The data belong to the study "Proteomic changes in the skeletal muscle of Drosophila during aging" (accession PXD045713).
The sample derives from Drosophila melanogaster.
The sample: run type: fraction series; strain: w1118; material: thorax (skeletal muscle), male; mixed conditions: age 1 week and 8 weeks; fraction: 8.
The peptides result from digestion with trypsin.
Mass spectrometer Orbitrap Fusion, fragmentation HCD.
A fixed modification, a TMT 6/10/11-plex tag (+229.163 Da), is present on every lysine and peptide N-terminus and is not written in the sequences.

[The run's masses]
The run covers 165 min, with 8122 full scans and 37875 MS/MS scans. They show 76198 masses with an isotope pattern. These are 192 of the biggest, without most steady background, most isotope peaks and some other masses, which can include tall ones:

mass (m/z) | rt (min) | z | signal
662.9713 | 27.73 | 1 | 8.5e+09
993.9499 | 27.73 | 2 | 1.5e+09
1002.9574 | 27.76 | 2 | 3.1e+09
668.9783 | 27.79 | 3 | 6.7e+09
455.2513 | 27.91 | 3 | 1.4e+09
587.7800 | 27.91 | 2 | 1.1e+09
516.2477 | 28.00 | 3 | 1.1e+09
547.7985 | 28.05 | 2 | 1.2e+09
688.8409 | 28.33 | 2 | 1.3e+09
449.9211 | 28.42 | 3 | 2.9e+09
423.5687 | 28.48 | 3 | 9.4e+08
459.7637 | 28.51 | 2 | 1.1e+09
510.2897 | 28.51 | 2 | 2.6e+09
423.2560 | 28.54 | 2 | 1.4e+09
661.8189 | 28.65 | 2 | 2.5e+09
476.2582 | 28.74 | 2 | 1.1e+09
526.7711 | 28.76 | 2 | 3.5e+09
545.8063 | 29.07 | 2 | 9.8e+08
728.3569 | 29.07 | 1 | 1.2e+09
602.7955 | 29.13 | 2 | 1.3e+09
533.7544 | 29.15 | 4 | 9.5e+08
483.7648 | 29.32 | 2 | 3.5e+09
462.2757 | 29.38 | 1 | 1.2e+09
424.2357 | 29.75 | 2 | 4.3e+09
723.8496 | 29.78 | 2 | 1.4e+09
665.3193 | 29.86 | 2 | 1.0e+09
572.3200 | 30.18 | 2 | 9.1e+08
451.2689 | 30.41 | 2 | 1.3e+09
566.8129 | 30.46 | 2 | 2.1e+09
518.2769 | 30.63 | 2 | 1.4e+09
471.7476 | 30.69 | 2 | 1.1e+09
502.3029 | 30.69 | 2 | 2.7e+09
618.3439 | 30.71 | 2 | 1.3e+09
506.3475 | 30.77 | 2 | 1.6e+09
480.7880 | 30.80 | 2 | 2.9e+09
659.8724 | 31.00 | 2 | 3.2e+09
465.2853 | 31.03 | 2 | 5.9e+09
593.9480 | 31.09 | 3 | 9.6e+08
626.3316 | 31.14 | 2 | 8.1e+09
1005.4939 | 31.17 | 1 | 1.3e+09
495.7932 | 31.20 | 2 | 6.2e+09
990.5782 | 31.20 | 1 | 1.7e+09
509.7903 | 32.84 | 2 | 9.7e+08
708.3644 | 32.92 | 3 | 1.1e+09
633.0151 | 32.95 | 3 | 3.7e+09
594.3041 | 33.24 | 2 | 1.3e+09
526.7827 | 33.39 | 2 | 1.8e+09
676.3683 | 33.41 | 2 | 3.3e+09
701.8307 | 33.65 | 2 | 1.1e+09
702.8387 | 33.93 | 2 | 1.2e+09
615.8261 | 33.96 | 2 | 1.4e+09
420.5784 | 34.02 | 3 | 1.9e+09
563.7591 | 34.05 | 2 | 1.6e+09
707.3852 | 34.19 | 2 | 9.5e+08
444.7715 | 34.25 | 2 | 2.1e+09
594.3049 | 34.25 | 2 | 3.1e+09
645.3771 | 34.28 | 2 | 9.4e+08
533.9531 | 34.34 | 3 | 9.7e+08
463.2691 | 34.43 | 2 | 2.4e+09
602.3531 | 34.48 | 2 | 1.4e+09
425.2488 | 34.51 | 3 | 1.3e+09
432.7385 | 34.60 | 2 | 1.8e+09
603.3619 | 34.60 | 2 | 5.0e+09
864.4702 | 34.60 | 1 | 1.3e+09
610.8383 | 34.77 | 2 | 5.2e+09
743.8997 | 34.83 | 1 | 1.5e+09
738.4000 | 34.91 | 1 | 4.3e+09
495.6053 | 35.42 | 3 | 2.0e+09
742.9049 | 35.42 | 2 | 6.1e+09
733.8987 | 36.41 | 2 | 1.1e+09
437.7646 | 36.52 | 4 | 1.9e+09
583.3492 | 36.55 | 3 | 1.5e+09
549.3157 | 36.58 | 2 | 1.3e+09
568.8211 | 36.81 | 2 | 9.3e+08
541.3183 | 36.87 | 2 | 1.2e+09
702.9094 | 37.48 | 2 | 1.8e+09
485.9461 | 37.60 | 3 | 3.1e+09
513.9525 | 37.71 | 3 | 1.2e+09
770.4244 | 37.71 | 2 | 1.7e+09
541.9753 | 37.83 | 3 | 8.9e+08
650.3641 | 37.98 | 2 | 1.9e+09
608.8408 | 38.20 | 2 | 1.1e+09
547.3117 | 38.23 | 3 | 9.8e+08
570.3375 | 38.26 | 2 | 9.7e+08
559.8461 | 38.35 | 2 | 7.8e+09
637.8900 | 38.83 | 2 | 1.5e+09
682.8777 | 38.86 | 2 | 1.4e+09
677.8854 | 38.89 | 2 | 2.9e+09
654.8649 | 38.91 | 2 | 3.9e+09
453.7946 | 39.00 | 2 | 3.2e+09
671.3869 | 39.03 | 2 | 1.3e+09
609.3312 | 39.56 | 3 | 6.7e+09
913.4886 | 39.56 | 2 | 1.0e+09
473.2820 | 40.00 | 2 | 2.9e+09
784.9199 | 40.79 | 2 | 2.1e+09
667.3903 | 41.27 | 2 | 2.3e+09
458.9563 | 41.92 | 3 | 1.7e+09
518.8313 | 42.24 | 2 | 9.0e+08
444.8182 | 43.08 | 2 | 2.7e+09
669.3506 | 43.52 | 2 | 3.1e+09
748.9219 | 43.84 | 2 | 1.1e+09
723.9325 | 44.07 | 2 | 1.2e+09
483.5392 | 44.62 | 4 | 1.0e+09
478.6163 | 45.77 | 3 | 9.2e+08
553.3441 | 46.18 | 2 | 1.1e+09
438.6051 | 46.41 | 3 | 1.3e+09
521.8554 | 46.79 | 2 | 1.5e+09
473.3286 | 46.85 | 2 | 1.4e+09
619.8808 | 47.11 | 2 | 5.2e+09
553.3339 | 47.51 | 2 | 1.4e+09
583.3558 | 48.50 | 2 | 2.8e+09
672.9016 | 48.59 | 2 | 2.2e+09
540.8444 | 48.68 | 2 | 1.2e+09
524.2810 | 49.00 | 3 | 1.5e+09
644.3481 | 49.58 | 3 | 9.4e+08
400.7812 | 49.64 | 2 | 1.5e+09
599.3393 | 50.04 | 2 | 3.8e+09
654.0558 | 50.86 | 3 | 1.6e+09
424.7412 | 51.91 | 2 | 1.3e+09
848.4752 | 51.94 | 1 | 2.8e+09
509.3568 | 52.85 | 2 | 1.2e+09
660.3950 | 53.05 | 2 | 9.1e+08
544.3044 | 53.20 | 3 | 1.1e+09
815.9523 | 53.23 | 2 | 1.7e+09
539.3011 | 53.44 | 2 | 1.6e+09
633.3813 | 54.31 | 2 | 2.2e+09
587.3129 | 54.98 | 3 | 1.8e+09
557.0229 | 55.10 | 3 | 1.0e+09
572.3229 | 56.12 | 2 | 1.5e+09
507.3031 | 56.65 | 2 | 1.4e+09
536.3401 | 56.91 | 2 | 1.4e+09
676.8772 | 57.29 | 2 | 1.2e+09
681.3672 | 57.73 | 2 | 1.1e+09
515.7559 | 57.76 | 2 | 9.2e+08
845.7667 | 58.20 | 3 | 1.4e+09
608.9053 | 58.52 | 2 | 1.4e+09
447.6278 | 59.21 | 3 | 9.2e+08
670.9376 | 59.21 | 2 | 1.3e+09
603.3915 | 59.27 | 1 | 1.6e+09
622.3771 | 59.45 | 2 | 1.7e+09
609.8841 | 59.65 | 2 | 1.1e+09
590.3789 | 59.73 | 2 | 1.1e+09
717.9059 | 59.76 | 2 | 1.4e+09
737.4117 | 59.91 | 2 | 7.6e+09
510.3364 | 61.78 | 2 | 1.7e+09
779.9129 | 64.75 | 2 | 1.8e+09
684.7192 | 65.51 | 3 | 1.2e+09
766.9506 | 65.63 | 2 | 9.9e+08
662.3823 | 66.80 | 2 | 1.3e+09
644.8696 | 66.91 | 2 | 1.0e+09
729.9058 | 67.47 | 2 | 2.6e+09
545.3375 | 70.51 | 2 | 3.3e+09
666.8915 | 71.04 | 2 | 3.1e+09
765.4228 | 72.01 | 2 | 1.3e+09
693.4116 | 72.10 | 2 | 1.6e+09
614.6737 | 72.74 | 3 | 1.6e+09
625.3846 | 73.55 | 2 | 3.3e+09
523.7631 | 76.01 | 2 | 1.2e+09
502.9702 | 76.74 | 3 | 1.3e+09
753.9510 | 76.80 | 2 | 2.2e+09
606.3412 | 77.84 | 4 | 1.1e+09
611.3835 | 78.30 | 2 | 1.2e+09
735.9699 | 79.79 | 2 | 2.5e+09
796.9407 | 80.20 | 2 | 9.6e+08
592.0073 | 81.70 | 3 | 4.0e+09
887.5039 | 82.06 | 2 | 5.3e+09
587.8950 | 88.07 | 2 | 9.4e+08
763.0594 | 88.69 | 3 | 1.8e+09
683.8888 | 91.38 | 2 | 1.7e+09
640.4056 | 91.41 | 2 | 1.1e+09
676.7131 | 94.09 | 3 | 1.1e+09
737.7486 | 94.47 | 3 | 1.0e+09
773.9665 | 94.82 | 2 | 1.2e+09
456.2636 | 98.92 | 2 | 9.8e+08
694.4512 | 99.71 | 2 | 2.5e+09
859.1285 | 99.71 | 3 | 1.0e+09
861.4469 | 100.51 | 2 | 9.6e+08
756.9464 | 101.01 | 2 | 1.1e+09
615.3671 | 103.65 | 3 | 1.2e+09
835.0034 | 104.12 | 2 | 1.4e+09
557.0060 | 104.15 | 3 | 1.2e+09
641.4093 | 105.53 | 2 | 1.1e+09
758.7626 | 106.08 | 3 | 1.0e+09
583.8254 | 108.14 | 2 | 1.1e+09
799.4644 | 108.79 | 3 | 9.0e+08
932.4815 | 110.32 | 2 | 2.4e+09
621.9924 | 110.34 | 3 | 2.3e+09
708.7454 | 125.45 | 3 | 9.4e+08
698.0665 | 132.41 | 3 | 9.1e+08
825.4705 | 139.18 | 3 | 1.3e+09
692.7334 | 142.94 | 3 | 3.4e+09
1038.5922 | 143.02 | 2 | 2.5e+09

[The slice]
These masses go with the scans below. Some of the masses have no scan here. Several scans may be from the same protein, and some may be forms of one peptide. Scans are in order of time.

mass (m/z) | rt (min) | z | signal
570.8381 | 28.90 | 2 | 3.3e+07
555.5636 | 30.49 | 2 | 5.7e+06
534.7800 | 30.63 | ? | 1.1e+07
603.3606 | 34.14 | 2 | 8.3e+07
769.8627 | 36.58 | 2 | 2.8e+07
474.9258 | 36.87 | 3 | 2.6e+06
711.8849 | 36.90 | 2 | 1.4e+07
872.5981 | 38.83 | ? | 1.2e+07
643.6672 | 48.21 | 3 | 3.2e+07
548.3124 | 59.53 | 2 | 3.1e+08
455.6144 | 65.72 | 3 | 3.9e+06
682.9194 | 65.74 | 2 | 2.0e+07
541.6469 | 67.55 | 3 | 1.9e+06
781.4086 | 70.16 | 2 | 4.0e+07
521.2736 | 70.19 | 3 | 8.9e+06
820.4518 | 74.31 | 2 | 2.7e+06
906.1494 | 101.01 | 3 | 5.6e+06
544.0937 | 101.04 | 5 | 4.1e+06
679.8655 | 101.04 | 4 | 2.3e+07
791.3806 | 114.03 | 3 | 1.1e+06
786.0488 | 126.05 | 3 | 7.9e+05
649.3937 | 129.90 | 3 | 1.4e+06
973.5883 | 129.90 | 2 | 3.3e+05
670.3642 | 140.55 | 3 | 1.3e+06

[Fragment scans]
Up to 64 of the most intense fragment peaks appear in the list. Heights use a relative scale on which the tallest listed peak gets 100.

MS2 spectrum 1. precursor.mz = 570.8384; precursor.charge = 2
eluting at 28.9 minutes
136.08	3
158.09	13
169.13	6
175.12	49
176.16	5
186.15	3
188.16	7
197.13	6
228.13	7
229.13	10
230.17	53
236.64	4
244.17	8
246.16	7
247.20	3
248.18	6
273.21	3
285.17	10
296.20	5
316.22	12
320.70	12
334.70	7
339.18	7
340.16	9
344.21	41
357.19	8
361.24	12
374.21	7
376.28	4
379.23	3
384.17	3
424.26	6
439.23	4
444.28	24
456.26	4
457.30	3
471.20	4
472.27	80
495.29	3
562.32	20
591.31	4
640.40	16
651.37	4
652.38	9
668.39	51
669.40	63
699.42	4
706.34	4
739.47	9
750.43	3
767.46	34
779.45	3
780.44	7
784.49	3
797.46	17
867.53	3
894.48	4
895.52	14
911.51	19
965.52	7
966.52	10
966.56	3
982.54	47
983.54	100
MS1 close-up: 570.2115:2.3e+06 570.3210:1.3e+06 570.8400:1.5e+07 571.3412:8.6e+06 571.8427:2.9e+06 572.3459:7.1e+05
Best match: NQPVVQAR
Est. probability: 99%
Assigned peaks:
472.27  b2
669.40  y6
230.17  whole tag
668.39  b4
175.12  y1
344.21  b1
767.46  b5
444.28  a2
562.32  precursor-17^2+
797.46  y7
640.40  a4
895.52  b6
158.09  y1-17
316.22  a1
229.13  y2-17
652.38  y6-17
739.47  a5
357.19  y3-17
246.16  y2
780.44  y7-17
374.21  y3
228.13  int(VQ)
197.13  int(PV)
424.26  int(QPVV)
169.13  int(PV-28)
296.20  int(PVV)
651.37  b4-17
456.26  y4-17
495.29  int(PVVQA)
867.53  a6
750.43  b5-17
966.56  b7

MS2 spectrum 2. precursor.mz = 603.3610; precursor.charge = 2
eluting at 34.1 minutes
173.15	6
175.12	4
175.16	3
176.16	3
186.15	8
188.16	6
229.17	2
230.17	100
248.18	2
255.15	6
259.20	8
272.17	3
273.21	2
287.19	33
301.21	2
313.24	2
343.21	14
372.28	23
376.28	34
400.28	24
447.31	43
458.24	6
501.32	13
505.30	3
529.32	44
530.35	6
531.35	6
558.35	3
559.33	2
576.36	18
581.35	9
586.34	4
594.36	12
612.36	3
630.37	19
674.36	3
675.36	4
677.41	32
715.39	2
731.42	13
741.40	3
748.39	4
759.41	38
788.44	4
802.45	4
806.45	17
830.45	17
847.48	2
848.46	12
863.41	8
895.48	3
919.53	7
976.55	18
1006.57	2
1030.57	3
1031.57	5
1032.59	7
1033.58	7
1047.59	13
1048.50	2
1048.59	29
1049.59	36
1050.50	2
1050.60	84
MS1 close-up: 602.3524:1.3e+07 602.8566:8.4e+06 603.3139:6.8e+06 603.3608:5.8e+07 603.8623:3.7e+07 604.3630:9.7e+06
Best match: GLETEAK
Est. probability: 99%
Assigned peaks:
230.17  whole tag
529.32  b3
447.31  y2
759.41  b5
376.28  y1
287.19  b1
677.41  y4
400.28  b2
372.28  a2
630.37  b4
576.36  y3
806.45  y5
830.45  b6
501.32  a3
731.42  a5
594.36  precursor-18^2+
259.20  a1
919.53  y6
788.44  y5-18
802.45  a6
741.40  b5-18
558.35  y3-18
612.36  b4-18
559.33  y3-17

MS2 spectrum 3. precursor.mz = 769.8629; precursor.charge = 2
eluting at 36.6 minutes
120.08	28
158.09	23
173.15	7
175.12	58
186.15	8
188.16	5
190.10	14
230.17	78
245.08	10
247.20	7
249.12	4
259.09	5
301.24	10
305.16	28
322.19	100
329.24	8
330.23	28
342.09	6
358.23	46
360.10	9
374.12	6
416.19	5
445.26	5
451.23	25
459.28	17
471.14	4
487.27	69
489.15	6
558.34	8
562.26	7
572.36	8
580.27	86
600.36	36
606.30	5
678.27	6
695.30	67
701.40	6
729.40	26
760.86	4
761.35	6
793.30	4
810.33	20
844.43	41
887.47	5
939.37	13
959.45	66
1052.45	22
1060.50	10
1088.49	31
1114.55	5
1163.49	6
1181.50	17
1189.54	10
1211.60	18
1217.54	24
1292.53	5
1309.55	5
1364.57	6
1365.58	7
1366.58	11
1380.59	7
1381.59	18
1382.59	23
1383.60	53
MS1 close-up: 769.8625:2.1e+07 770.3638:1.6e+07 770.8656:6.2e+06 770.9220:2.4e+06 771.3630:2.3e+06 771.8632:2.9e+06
Best match: QEIEDDEEFR
Est. probability: 99%
Assigned peaks:
322.19  y2
580.27  y4
230.17  whole tag
487.27  b2
695.30  y5
959.45  b6
175.12  y1
358.23  b1
844.43  b5
600.36  b3
1088.49  b7
120.08  immonium F
305.16  y2-17
330.23  a1
729.40  b4
451.23  y3
1217.54  b8
158.09  y1-17
1052.45  y8
810.33  y6
459.28  a2
1181.50  y9
939.37  y7
1060.50  a7
245.08  int(ED)
1189.54  a8
360.10  int(EDD)
572.36  a3
562.26  y4-18
761.35  precursor-17^2+
342.09  int(EDD-18)
374.12  int(DEE)
489.15  int(EDDE)
1163.49  y9-18
678.27  y5-17
701.40  a4
259.09  int(EE)
793.30  y6-17
760.86  precursor-18^2+

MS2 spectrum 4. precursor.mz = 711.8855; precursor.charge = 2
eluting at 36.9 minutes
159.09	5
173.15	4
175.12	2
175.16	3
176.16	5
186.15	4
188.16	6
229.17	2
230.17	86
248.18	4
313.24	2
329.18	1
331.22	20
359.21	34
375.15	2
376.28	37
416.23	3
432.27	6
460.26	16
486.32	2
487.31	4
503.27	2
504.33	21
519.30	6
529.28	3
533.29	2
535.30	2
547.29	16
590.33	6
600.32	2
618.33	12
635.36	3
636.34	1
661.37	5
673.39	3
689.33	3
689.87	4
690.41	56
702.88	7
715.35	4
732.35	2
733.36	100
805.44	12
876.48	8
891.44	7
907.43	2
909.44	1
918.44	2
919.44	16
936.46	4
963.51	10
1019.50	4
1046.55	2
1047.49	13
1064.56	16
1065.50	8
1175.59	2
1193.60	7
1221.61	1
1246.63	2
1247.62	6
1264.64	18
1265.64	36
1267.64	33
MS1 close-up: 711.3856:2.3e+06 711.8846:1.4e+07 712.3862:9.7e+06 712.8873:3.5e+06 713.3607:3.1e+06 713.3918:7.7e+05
Best match: ETSADWQK
Est. probability: 99%
Assigned peaks:
733.36  b5
230.17  whole tag
690.41  y3
376.28  y1
359.21  b1
504.33  y2
331.22  a1
547.29  b3
1064.56  y7
919.44  b6
460.26  b2
1047.49  b7
618.33  b4
805.44  y4
963.51  y6
876.48  y5
702.88  precursor-18^2+
891.44  a6
432.27  a2
590.33  a4
519.30  a3
159.09  immonium W
487.31  y2-17
1019.50  a7
715.35  b5-18
529.28  b3-18
673.39  y3-17
486.32  y2-18
375.15  int(TSAD)
600.32  b4-18
1046.55  y7-18

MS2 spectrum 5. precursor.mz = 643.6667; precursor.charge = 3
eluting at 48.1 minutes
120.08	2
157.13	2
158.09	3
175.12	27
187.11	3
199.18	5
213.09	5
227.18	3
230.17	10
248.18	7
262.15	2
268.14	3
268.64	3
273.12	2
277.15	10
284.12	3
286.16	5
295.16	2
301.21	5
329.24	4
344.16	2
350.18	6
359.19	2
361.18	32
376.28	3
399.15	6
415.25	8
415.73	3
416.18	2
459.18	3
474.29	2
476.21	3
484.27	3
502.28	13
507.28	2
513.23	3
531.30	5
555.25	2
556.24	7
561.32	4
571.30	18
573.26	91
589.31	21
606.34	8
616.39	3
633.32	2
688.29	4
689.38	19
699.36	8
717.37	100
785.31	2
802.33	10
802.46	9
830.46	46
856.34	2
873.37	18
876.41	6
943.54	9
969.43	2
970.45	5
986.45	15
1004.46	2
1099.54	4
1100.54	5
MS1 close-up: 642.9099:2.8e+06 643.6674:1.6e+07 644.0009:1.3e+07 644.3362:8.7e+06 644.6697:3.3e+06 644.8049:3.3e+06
Best match: ANSSQIILANDPDADR
Est. probability: 99%
Assigned peaks:
717.37  b5
573.26  y5
830.46  b6
361.18  y3
175.12  y1
589.31  b4
689.38  a5
873.37  y8
571.30  b4-18
986.45  y9
502.28  b3
230.17  whole tag
802.33  y7
943.54  b7
802.46  a6
699.36  b5-18
415.25  b2
556.24  y5-17
399.15  int(DPDA)
1100.54  y10 M+1
301.21  b1
199.18  int(II-28)
213.09  int(DP)
1099.54  y10
561.32  a4
688.29  y6
484.27  b3-18
476.21  y4
158.09  y1-17
284.12  int(PDA)
227.18  int(II)
459.18  y4-17
555.25  y5-18
474.29  a3
273.12  y2-17
856.34  y8-17
969.43  y9-17
785.31  y7-17
344.16  y3-17

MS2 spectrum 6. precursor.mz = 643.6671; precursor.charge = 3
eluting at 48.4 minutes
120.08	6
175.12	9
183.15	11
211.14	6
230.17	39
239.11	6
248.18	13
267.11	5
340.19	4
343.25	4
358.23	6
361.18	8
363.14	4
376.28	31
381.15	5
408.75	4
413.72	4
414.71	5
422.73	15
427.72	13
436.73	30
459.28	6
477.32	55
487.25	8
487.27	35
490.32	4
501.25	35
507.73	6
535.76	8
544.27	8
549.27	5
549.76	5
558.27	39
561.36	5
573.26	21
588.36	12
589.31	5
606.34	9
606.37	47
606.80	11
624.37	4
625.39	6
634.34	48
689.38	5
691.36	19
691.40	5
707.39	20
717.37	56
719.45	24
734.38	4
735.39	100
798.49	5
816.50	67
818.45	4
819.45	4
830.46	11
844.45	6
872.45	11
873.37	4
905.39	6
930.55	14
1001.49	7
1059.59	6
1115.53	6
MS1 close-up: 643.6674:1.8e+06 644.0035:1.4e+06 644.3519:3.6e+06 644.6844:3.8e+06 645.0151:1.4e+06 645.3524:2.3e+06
Same precursor as scan 5 and at about the same time. Shared peaks include scan 5's b4, b5, b6, y1, y3, y5 and y8.
Best match: ANSSQIILANDPDADR
Est. probability: 90%
Assigned peaks:
717.37  b5
230.17  whole tag
573.26  y5
830.46  b6
175.12  y1
361.18  y3
689.38  a5
589.31  b4
873.37  y8

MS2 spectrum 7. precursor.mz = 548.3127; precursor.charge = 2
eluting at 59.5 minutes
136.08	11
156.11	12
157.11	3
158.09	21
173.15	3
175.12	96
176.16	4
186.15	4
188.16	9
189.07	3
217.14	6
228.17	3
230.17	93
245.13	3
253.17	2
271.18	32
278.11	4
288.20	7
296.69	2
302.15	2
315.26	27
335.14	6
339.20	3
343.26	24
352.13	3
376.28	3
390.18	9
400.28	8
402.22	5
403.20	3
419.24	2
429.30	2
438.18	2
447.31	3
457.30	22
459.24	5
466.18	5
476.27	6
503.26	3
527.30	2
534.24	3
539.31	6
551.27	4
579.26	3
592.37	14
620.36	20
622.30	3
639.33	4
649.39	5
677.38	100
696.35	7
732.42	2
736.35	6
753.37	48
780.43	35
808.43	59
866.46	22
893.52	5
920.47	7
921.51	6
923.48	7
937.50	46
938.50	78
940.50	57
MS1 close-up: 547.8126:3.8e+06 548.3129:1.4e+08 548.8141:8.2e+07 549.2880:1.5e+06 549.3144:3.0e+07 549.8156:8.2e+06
Best match: LGGYGMLR
Est. probability: 99%
Assigned peaks:
677.38  b5
175.12  y1
230.17  whole tag
808.43  b6
753.37  y7
780.43  a6
271.18  y2-17
315.26  a1
343.26  b1
457.30  b3
158.09  y1-17
620.36  b4
592.37  a4
136.08  immonium Y
400.28  b2
288.20  y2
696.35  y6
217.14  int(ML-28)
335.14  int(GGYG)
476.27  y4
921.51  b7
539.31  precursor-18^2+
736.35  y7-17
459.24  y4-17
893.52  a7
402.22  y3-17
649.39  a5
278.11  int(GGY)
639.33  y5
245.13  int(ML)
622.30  y5-17
352.13  int(YGM)
157.11  y1-18
189.07  int(GM)
419.24  y3
302.15  int(GML)
429.30  a3

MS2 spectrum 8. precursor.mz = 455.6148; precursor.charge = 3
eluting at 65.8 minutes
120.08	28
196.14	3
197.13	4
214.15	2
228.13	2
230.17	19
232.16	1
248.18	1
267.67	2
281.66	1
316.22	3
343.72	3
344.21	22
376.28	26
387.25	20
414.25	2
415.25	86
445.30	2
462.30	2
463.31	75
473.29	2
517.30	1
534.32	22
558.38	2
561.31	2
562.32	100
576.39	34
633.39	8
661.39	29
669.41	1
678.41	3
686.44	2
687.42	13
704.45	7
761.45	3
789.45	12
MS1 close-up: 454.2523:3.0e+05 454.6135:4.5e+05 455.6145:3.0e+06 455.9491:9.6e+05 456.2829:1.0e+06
Best match: NAFVQLSK
Est. probability: 99%
Assigned peaks:
562.32  b3
415.25  b2
463.31  y2
576.39  y3
661.39  b4
120.08  immonium F
376.28  y1
344.21  b1
534.32  a3
387.25  a2
230.17  whole tag
687.42  y4-17
789.45  b5
633.39  a4
704.45  y4
343.72  y4-18^2+
761.45  a5
316.22  a1
228.13  int(VQ)
558.38  y3-18
445.30  y2-18
686.44  y4-18
232.16  y2^2+

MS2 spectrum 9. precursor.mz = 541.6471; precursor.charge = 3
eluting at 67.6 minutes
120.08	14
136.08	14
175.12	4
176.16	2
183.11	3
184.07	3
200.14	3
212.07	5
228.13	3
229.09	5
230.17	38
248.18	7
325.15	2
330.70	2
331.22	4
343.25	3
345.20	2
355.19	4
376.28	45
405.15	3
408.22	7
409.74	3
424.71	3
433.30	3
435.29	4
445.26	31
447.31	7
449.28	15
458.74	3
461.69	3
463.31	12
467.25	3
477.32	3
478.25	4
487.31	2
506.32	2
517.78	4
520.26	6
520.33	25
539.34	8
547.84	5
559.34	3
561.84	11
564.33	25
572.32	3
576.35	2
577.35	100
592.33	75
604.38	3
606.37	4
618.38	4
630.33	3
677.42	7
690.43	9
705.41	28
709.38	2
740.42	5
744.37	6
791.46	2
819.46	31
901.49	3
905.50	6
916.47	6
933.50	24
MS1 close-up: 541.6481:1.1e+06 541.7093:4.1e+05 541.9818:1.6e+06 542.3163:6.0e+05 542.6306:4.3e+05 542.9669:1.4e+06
Best match: TNFINNLGGSK
Est. probability: 99%
Assigned peaks:
577.35  y4
592.33  b3
376.28  y1
230.17  whole tag
819.46  b5
445.26  b2
705.41  b4
520.33  y3
564.33  a3
933.50  b6
120.08  immonium F
463.31  y2
690.43  y5
677.42  a4
905.50  a6
916.47  b6-17
229.09  int(NN)
331.22  b1
559.34  y4-18
200.14  int(IN-28)
901.49  y7-17
228.13  int(IN)
791.46  a5

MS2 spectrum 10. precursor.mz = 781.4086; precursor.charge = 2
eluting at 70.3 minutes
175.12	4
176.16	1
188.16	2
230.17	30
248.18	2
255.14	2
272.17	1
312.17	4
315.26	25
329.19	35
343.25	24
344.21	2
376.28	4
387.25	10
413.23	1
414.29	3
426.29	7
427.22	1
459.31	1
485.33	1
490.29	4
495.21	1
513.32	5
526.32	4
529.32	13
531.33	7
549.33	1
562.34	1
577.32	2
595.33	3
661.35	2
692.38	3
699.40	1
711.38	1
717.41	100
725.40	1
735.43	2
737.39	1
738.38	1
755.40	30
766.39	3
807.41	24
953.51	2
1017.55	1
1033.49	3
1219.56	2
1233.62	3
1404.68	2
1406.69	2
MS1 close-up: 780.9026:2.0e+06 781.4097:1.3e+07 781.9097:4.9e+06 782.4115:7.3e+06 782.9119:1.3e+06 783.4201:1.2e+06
Best match: IADYDPLTDGPR
Est. probability: 99%
Assigned peaks:
329.19  y3
755.40  y7
230.17  whole tag
315.26  a1
807.41  b5
343.25  b1
529.32  b3
175.12  y1
312.17  y3-17
414.29  b2
1233.62  b9
1033.49  y9
692.38  b4
255.14  y2-17
1219.56  y11
738.38  y7-17
427.22  int(DPLT)
1017.55  b7
272.17  y2
737.39  y7-18

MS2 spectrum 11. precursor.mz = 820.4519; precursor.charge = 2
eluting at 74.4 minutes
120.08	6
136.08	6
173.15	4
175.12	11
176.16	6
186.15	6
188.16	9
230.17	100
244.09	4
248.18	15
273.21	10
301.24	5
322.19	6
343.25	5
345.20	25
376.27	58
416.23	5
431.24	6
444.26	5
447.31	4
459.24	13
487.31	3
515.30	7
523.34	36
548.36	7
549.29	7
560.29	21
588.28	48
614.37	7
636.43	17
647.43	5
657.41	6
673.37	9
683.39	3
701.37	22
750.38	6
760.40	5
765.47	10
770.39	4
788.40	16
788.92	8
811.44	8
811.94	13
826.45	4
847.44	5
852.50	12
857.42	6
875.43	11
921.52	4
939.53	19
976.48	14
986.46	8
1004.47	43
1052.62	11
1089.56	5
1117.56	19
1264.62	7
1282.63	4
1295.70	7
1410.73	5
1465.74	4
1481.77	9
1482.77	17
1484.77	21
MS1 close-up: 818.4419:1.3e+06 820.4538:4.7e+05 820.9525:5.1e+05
Best match: DNELSSEIFK
Est. probability: 99%
Assigned peaks:
230.17  whole tag
376.27  y1
588.28  b3
1004.47  b7
523.34  y2
345.20  b1
701.37  b4
560.29  a3
939.53  y6
1117.56  b8
636.43  y3
788.40  b5
976.48  a7
459.24  b2
811.94  precursor-17^2+
852.50  y5
1052.62  y7
875.43  b6
765.47  y4
673.37  a4
986.46  b7-18
811.44  precursor-18^2+
1264.62  b9
1295.70  y9
431.24  a2
120.08  immonium F
857.42  b6-18
1089.56  a8
760.40  a5
847.44  a6
244.09  int(NE)
770.39  b5-18
921.52  y6-18

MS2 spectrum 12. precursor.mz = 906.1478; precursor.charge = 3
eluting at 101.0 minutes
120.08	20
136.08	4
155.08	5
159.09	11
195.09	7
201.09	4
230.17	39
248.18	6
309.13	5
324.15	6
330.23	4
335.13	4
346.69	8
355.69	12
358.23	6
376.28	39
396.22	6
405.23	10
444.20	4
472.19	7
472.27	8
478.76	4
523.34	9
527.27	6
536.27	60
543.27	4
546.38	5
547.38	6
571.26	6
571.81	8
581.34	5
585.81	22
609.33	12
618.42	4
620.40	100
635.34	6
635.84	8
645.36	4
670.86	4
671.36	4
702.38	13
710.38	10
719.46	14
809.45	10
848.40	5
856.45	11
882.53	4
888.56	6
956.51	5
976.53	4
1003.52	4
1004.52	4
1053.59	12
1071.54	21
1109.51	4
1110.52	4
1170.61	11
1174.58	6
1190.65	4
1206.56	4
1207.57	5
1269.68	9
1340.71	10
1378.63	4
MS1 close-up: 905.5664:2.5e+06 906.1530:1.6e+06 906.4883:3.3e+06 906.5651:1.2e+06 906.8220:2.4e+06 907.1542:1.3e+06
Best match: QNHTVFDVVAWHGNYVPFK
Est. probability: 99%
Assigned peaks:
620.40  y3
536.27  b7^2+
230.17  whole tag
376.28  y1
585.81  b8^2+
1071.54  b7
120.08  immonium F
719.46  y4
1053.59  y7
609.33  b3
355.69  b4^2+
159.09  immonium W
1170.61  b8
809.45  b5
405.23  b5^2+
1340.71  b10
710.38  b4
1269.68  b9
523.34  y2
472.27  b2
635.84  b9^2+ M+1
346.69  b4-18^2+
472.19  int(HGNY)
195.09  int(HG)
527.27  b7-18^2+
358.23  b1
396.22  b5-18^2+
635.34  b9^2+
324.15  int(WH)
309.13  int(HGN)
956.51  b6
581.34  a3
335.13  int(GNY)
478.76  b6^2+
671.36  b10^2+ M+1
136.08  immonium Y
882.53  y5
670.86  b10^2+
1190.65  y8
330.23  a1

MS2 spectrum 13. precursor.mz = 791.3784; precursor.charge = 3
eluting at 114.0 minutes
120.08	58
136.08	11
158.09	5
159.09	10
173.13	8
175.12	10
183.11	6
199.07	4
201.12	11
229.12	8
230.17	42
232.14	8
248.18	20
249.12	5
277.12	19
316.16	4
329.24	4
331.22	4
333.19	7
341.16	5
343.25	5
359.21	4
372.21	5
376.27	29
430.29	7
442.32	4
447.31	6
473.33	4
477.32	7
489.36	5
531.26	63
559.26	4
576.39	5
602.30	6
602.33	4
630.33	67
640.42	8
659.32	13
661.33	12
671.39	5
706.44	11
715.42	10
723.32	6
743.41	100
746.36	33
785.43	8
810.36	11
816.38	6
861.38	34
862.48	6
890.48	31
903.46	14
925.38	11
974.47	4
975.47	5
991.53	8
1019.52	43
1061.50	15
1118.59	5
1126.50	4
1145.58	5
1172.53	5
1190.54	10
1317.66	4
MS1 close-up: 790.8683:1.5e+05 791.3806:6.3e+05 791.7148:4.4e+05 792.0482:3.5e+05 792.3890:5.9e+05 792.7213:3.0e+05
Best match: EGDVIFEVESIDSGWM(+15.99)TGR
Est. probability: 98%
Assigned peaks:
743.41  b5
630.33  b4
531.26  b3
120.08  immonium F
1019.52  b7
230.17  whole tag
861.38  y8-64
746.36  y7-64
890.48  b6
277.12  int(FE)
1061.50  y10-64
659.32  y6-64
925.38  y8
201.12  int(SI)
810.36  y7
715.42  a5
175.12  y1
1190.54  y11-64
159.09  immonium W
232.14  y2
229.12  int(EV)
173.13  int(SI-28)
991.53  a7
333.19  y3
723.32  y6
602.30  y5-64
183.11  int(SI-18)
862.48  a6
1118.59  b8
249.12  int(FE-28)
158.09  y1-17
975.47  y9-64 M+1
331.22  a1
974.47  y9-64
316.16  y3-17
602.33  a4
359.21  b1

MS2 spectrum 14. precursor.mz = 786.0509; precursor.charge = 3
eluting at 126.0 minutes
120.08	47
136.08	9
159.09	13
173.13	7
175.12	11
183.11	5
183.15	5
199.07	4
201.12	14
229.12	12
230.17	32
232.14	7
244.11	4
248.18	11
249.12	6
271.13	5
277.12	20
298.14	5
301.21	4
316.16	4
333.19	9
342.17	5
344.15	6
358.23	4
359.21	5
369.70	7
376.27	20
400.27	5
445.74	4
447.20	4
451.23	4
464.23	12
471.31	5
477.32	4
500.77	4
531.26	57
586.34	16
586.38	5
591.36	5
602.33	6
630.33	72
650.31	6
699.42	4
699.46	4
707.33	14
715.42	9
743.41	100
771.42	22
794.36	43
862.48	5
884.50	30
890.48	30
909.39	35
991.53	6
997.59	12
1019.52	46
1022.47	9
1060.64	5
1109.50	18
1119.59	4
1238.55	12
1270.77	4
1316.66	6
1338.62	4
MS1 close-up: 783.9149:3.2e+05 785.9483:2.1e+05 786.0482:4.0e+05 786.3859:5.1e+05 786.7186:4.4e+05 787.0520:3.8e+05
Relative to scan 13, this peptide measures about 15.98 Da lighter. Shared peaks include scan 13's b3, b4, b5, b6, b7, y1, y2 and y3. Moved by the same mass: scan 13's y6 to 707.33, y7 to 794.36, y8 to 909.39.
Best match: EGDVIFEVESIDSGWMTGR
Est. probability: 99%
Assigned peaks:
743.41  b5
630.33  b4
531.26  b3
120.08  immonium F
1019.52  b7
794.36  y7
909.39  y8
230.17  whole tag
890.48  b6
277.12  int(FE)
1109.50  y10
707.33  y6
201.12  int(SI)
159.09  immonium W
1238.55  y11
229.12  int(EV)
464.23  y4
175.12  y1
715.42  a5
1022.47  y9
333.19  y3
232.14  y2
173.13  int(SI-28)
602.33  a4
991.53  a7
1316.66  b10-18
249.12  int(FE-28)
650.31  y5
359.21  b1
862.48  a6
183.11  int(SI-18)
316.16  y3-17
244.11  int(GW)
447.20  y4-17

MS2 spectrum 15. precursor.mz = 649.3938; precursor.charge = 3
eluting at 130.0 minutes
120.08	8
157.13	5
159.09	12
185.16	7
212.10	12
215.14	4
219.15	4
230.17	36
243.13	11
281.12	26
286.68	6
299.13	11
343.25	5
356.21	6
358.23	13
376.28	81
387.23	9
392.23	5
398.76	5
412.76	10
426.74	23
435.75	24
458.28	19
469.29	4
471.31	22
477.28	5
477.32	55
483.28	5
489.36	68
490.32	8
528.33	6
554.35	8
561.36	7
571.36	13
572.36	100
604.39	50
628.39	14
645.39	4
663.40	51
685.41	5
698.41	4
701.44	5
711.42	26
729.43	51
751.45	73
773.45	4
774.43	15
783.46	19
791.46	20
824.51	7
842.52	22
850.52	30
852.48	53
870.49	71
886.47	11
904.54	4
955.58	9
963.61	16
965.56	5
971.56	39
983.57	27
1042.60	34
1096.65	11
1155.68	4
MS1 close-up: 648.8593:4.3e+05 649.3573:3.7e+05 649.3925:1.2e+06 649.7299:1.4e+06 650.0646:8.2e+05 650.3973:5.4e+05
Best match: QITPNSILVFDLK
Est. probability: 99%
Assigned peaks:
572.36  b3
376.28  y1
751.45  y4
870.49  b6
489.36  y2
852.48  b6-18
729.43  y11-18^2+
604.39  y3
230.17  whole tag
850.52  y5
983.57  b7
281.12  int(PNS-18)
471.31  b2
783.46  b5
963.61  y6
358.23  b1
212.10  int(PN)
299.13  int(PNS)
1096.65  b8
955.58  a7
554.35  b3-18
120.08  immonium F
965.56  b7-18
215.14  int(IT)
Probably mixed in: LDLGTLEAIQWTK, charge 3, m/z 649.38; its peaks: b2 458.28, y2 477.32, b3 571.36, b4 628.39, y3 663.40, y4 791.46, y5 904.54, b7 971.56, b8 1042.60, b9 1155.68

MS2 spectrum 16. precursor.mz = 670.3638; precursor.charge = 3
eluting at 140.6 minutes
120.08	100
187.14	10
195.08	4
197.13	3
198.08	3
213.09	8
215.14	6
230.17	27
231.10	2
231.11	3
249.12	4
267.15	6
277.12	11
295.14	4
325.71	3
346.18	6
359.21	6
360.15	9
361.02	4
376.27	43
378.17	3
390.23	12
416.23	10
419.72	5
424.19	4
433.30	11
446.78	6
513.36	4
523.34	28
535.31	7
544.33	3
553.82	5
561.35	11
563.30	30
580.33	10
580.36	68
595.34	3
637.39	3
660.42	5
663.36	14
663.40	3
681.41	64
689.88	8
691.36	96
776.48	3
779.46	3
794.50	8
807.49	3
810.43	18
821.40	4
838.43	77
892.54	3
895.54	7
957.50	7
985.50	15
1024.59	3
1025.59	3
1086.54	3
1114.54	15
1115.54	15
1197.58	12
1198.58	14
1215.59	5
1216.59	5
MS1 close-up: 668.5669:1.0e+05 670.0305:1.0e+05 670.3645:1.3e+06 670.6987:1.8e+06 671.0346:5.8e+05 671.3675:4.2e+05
Best match: EGFQFFETLTGFK
Est. probability: 99%
Assigned peaks:
120.08  immonium F
691.36  b4
838.43  b5
580.36  y3
681.41  y4
376.27  y1
563.30  b3
523.34  y2
230.17  whole tag
810.43  a5
985.50  b6
1115.54  b7 M+1
1114.54  b7
1198.58  b8-18 M+1
663.36  a4
1197.58  b8-18
277.12  int(FE)
416.23  b2
187.14  int(TL-28)
360.15  int(FET-18)
794.50  y5
213.09  int(ET-18)
535.31  a3
895.54  y6
957.50  a6
215.14  int(TL)
359.21  b1
267.15  int(FF-28)
1216.59  b8 M+1
1215.59  b8
295.14  int(FF)
424.19  int(FFE)
249.12  int(FE-28)
821.40  b5-17
1025.59  y7 M+1
1024.59  y7
776.48  y5-18
1086.54  a7
663.40  y4-18
197.13  int(TL-18)
378.17  int(FET)
231.10  int(ET)

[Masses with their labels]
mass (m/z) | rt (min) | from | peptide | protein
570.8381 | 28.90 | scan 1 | NQPVVQAR | CtsF
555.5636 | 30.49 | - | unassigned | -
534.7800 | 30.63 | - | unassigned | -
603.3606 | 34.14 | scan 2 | GLETEAK | mRpS35
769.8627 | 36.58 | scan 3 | QEIEDDEEFR | mRpS35
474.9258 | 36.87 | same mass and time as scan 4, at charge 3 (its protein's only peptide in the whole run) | ETSADWQK | Cyfip (rests on one peptide)
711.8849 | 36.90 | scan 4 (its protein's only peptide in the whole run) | ETSADWQK | Cyfip (rests on one peptide)
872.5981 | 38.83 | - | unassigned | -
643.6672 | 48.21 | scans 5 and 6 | ANSSQIILANDPDADR | Pgm2a
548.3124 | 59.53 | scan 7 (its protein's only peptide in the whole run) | LGGYGMLR | mt:ND4 (rests on one peptide)
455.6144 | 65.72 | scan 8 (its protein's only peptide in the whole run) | NAFVQLSK | DnaJ-60 (rests on one peptide)
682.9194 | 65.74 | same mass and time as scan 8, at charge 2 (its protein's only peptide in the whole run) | NAFVQLSK | DnaJ-60 (rests on one peptide)
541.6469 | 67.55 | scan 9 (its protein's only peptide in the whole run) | TNFINNLGGSK | Nct (rests on one peptide)
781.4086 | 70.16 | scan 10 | IADYDPLTDGPR | Lasp
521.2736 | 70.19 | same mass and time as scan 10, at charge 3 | IADYDPLTDGPR | Lasp
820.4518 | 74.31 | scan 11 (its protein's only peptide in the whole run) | DNELSSEIFK | unc-13 (rests on one peptide)
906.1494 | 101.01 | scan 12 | QNHTVFDVVAWHGNYVPFK | Hgd
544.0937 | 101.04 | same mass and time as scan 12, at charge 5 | QNHTVFDVVAWHGNYVPFK | Hgd
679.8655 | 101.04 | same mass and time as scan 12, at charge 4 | QNHTVFDVVAWHGNYVPFK | Hgd
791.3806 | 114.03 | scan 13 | EGDVIFEVESIDSGWM(+15.99)TGR | Lasp
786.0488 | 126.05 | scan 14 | EGDVIFEVESIDSGWMTGR | Lasp
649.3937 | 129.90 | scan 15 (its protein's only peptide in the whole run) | QITPNSILVFDLK | yellow-c (rests on one peptide)
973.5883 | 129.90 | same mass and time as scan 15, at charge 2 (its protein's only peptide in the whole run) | QITPNSILVFDLK | yellow-c (rests on one peptide)
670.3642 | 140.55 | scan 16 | EGFQFFETLTGFK | Pgm2a

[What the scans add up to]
- Scans 2 and 3: 2 peptides of LD06441p (mRpS35, Q9VZX6). These scans cover residues 33-42 and 148-154 of its 326 residues.
- Scans 5, 6 and 16: 2 peptides of AT28824p (Pgm2a, Q86NU8). These scans cover residues 338-353 and 416-428 of its 642 residues.
- Scans 10, 13 and 14: 2 peptides of LIM and SH3 domain protein Lasp (Lasp, Q8I7C3). These scans cover residues 485-496 and 619-637 of its 657 residues.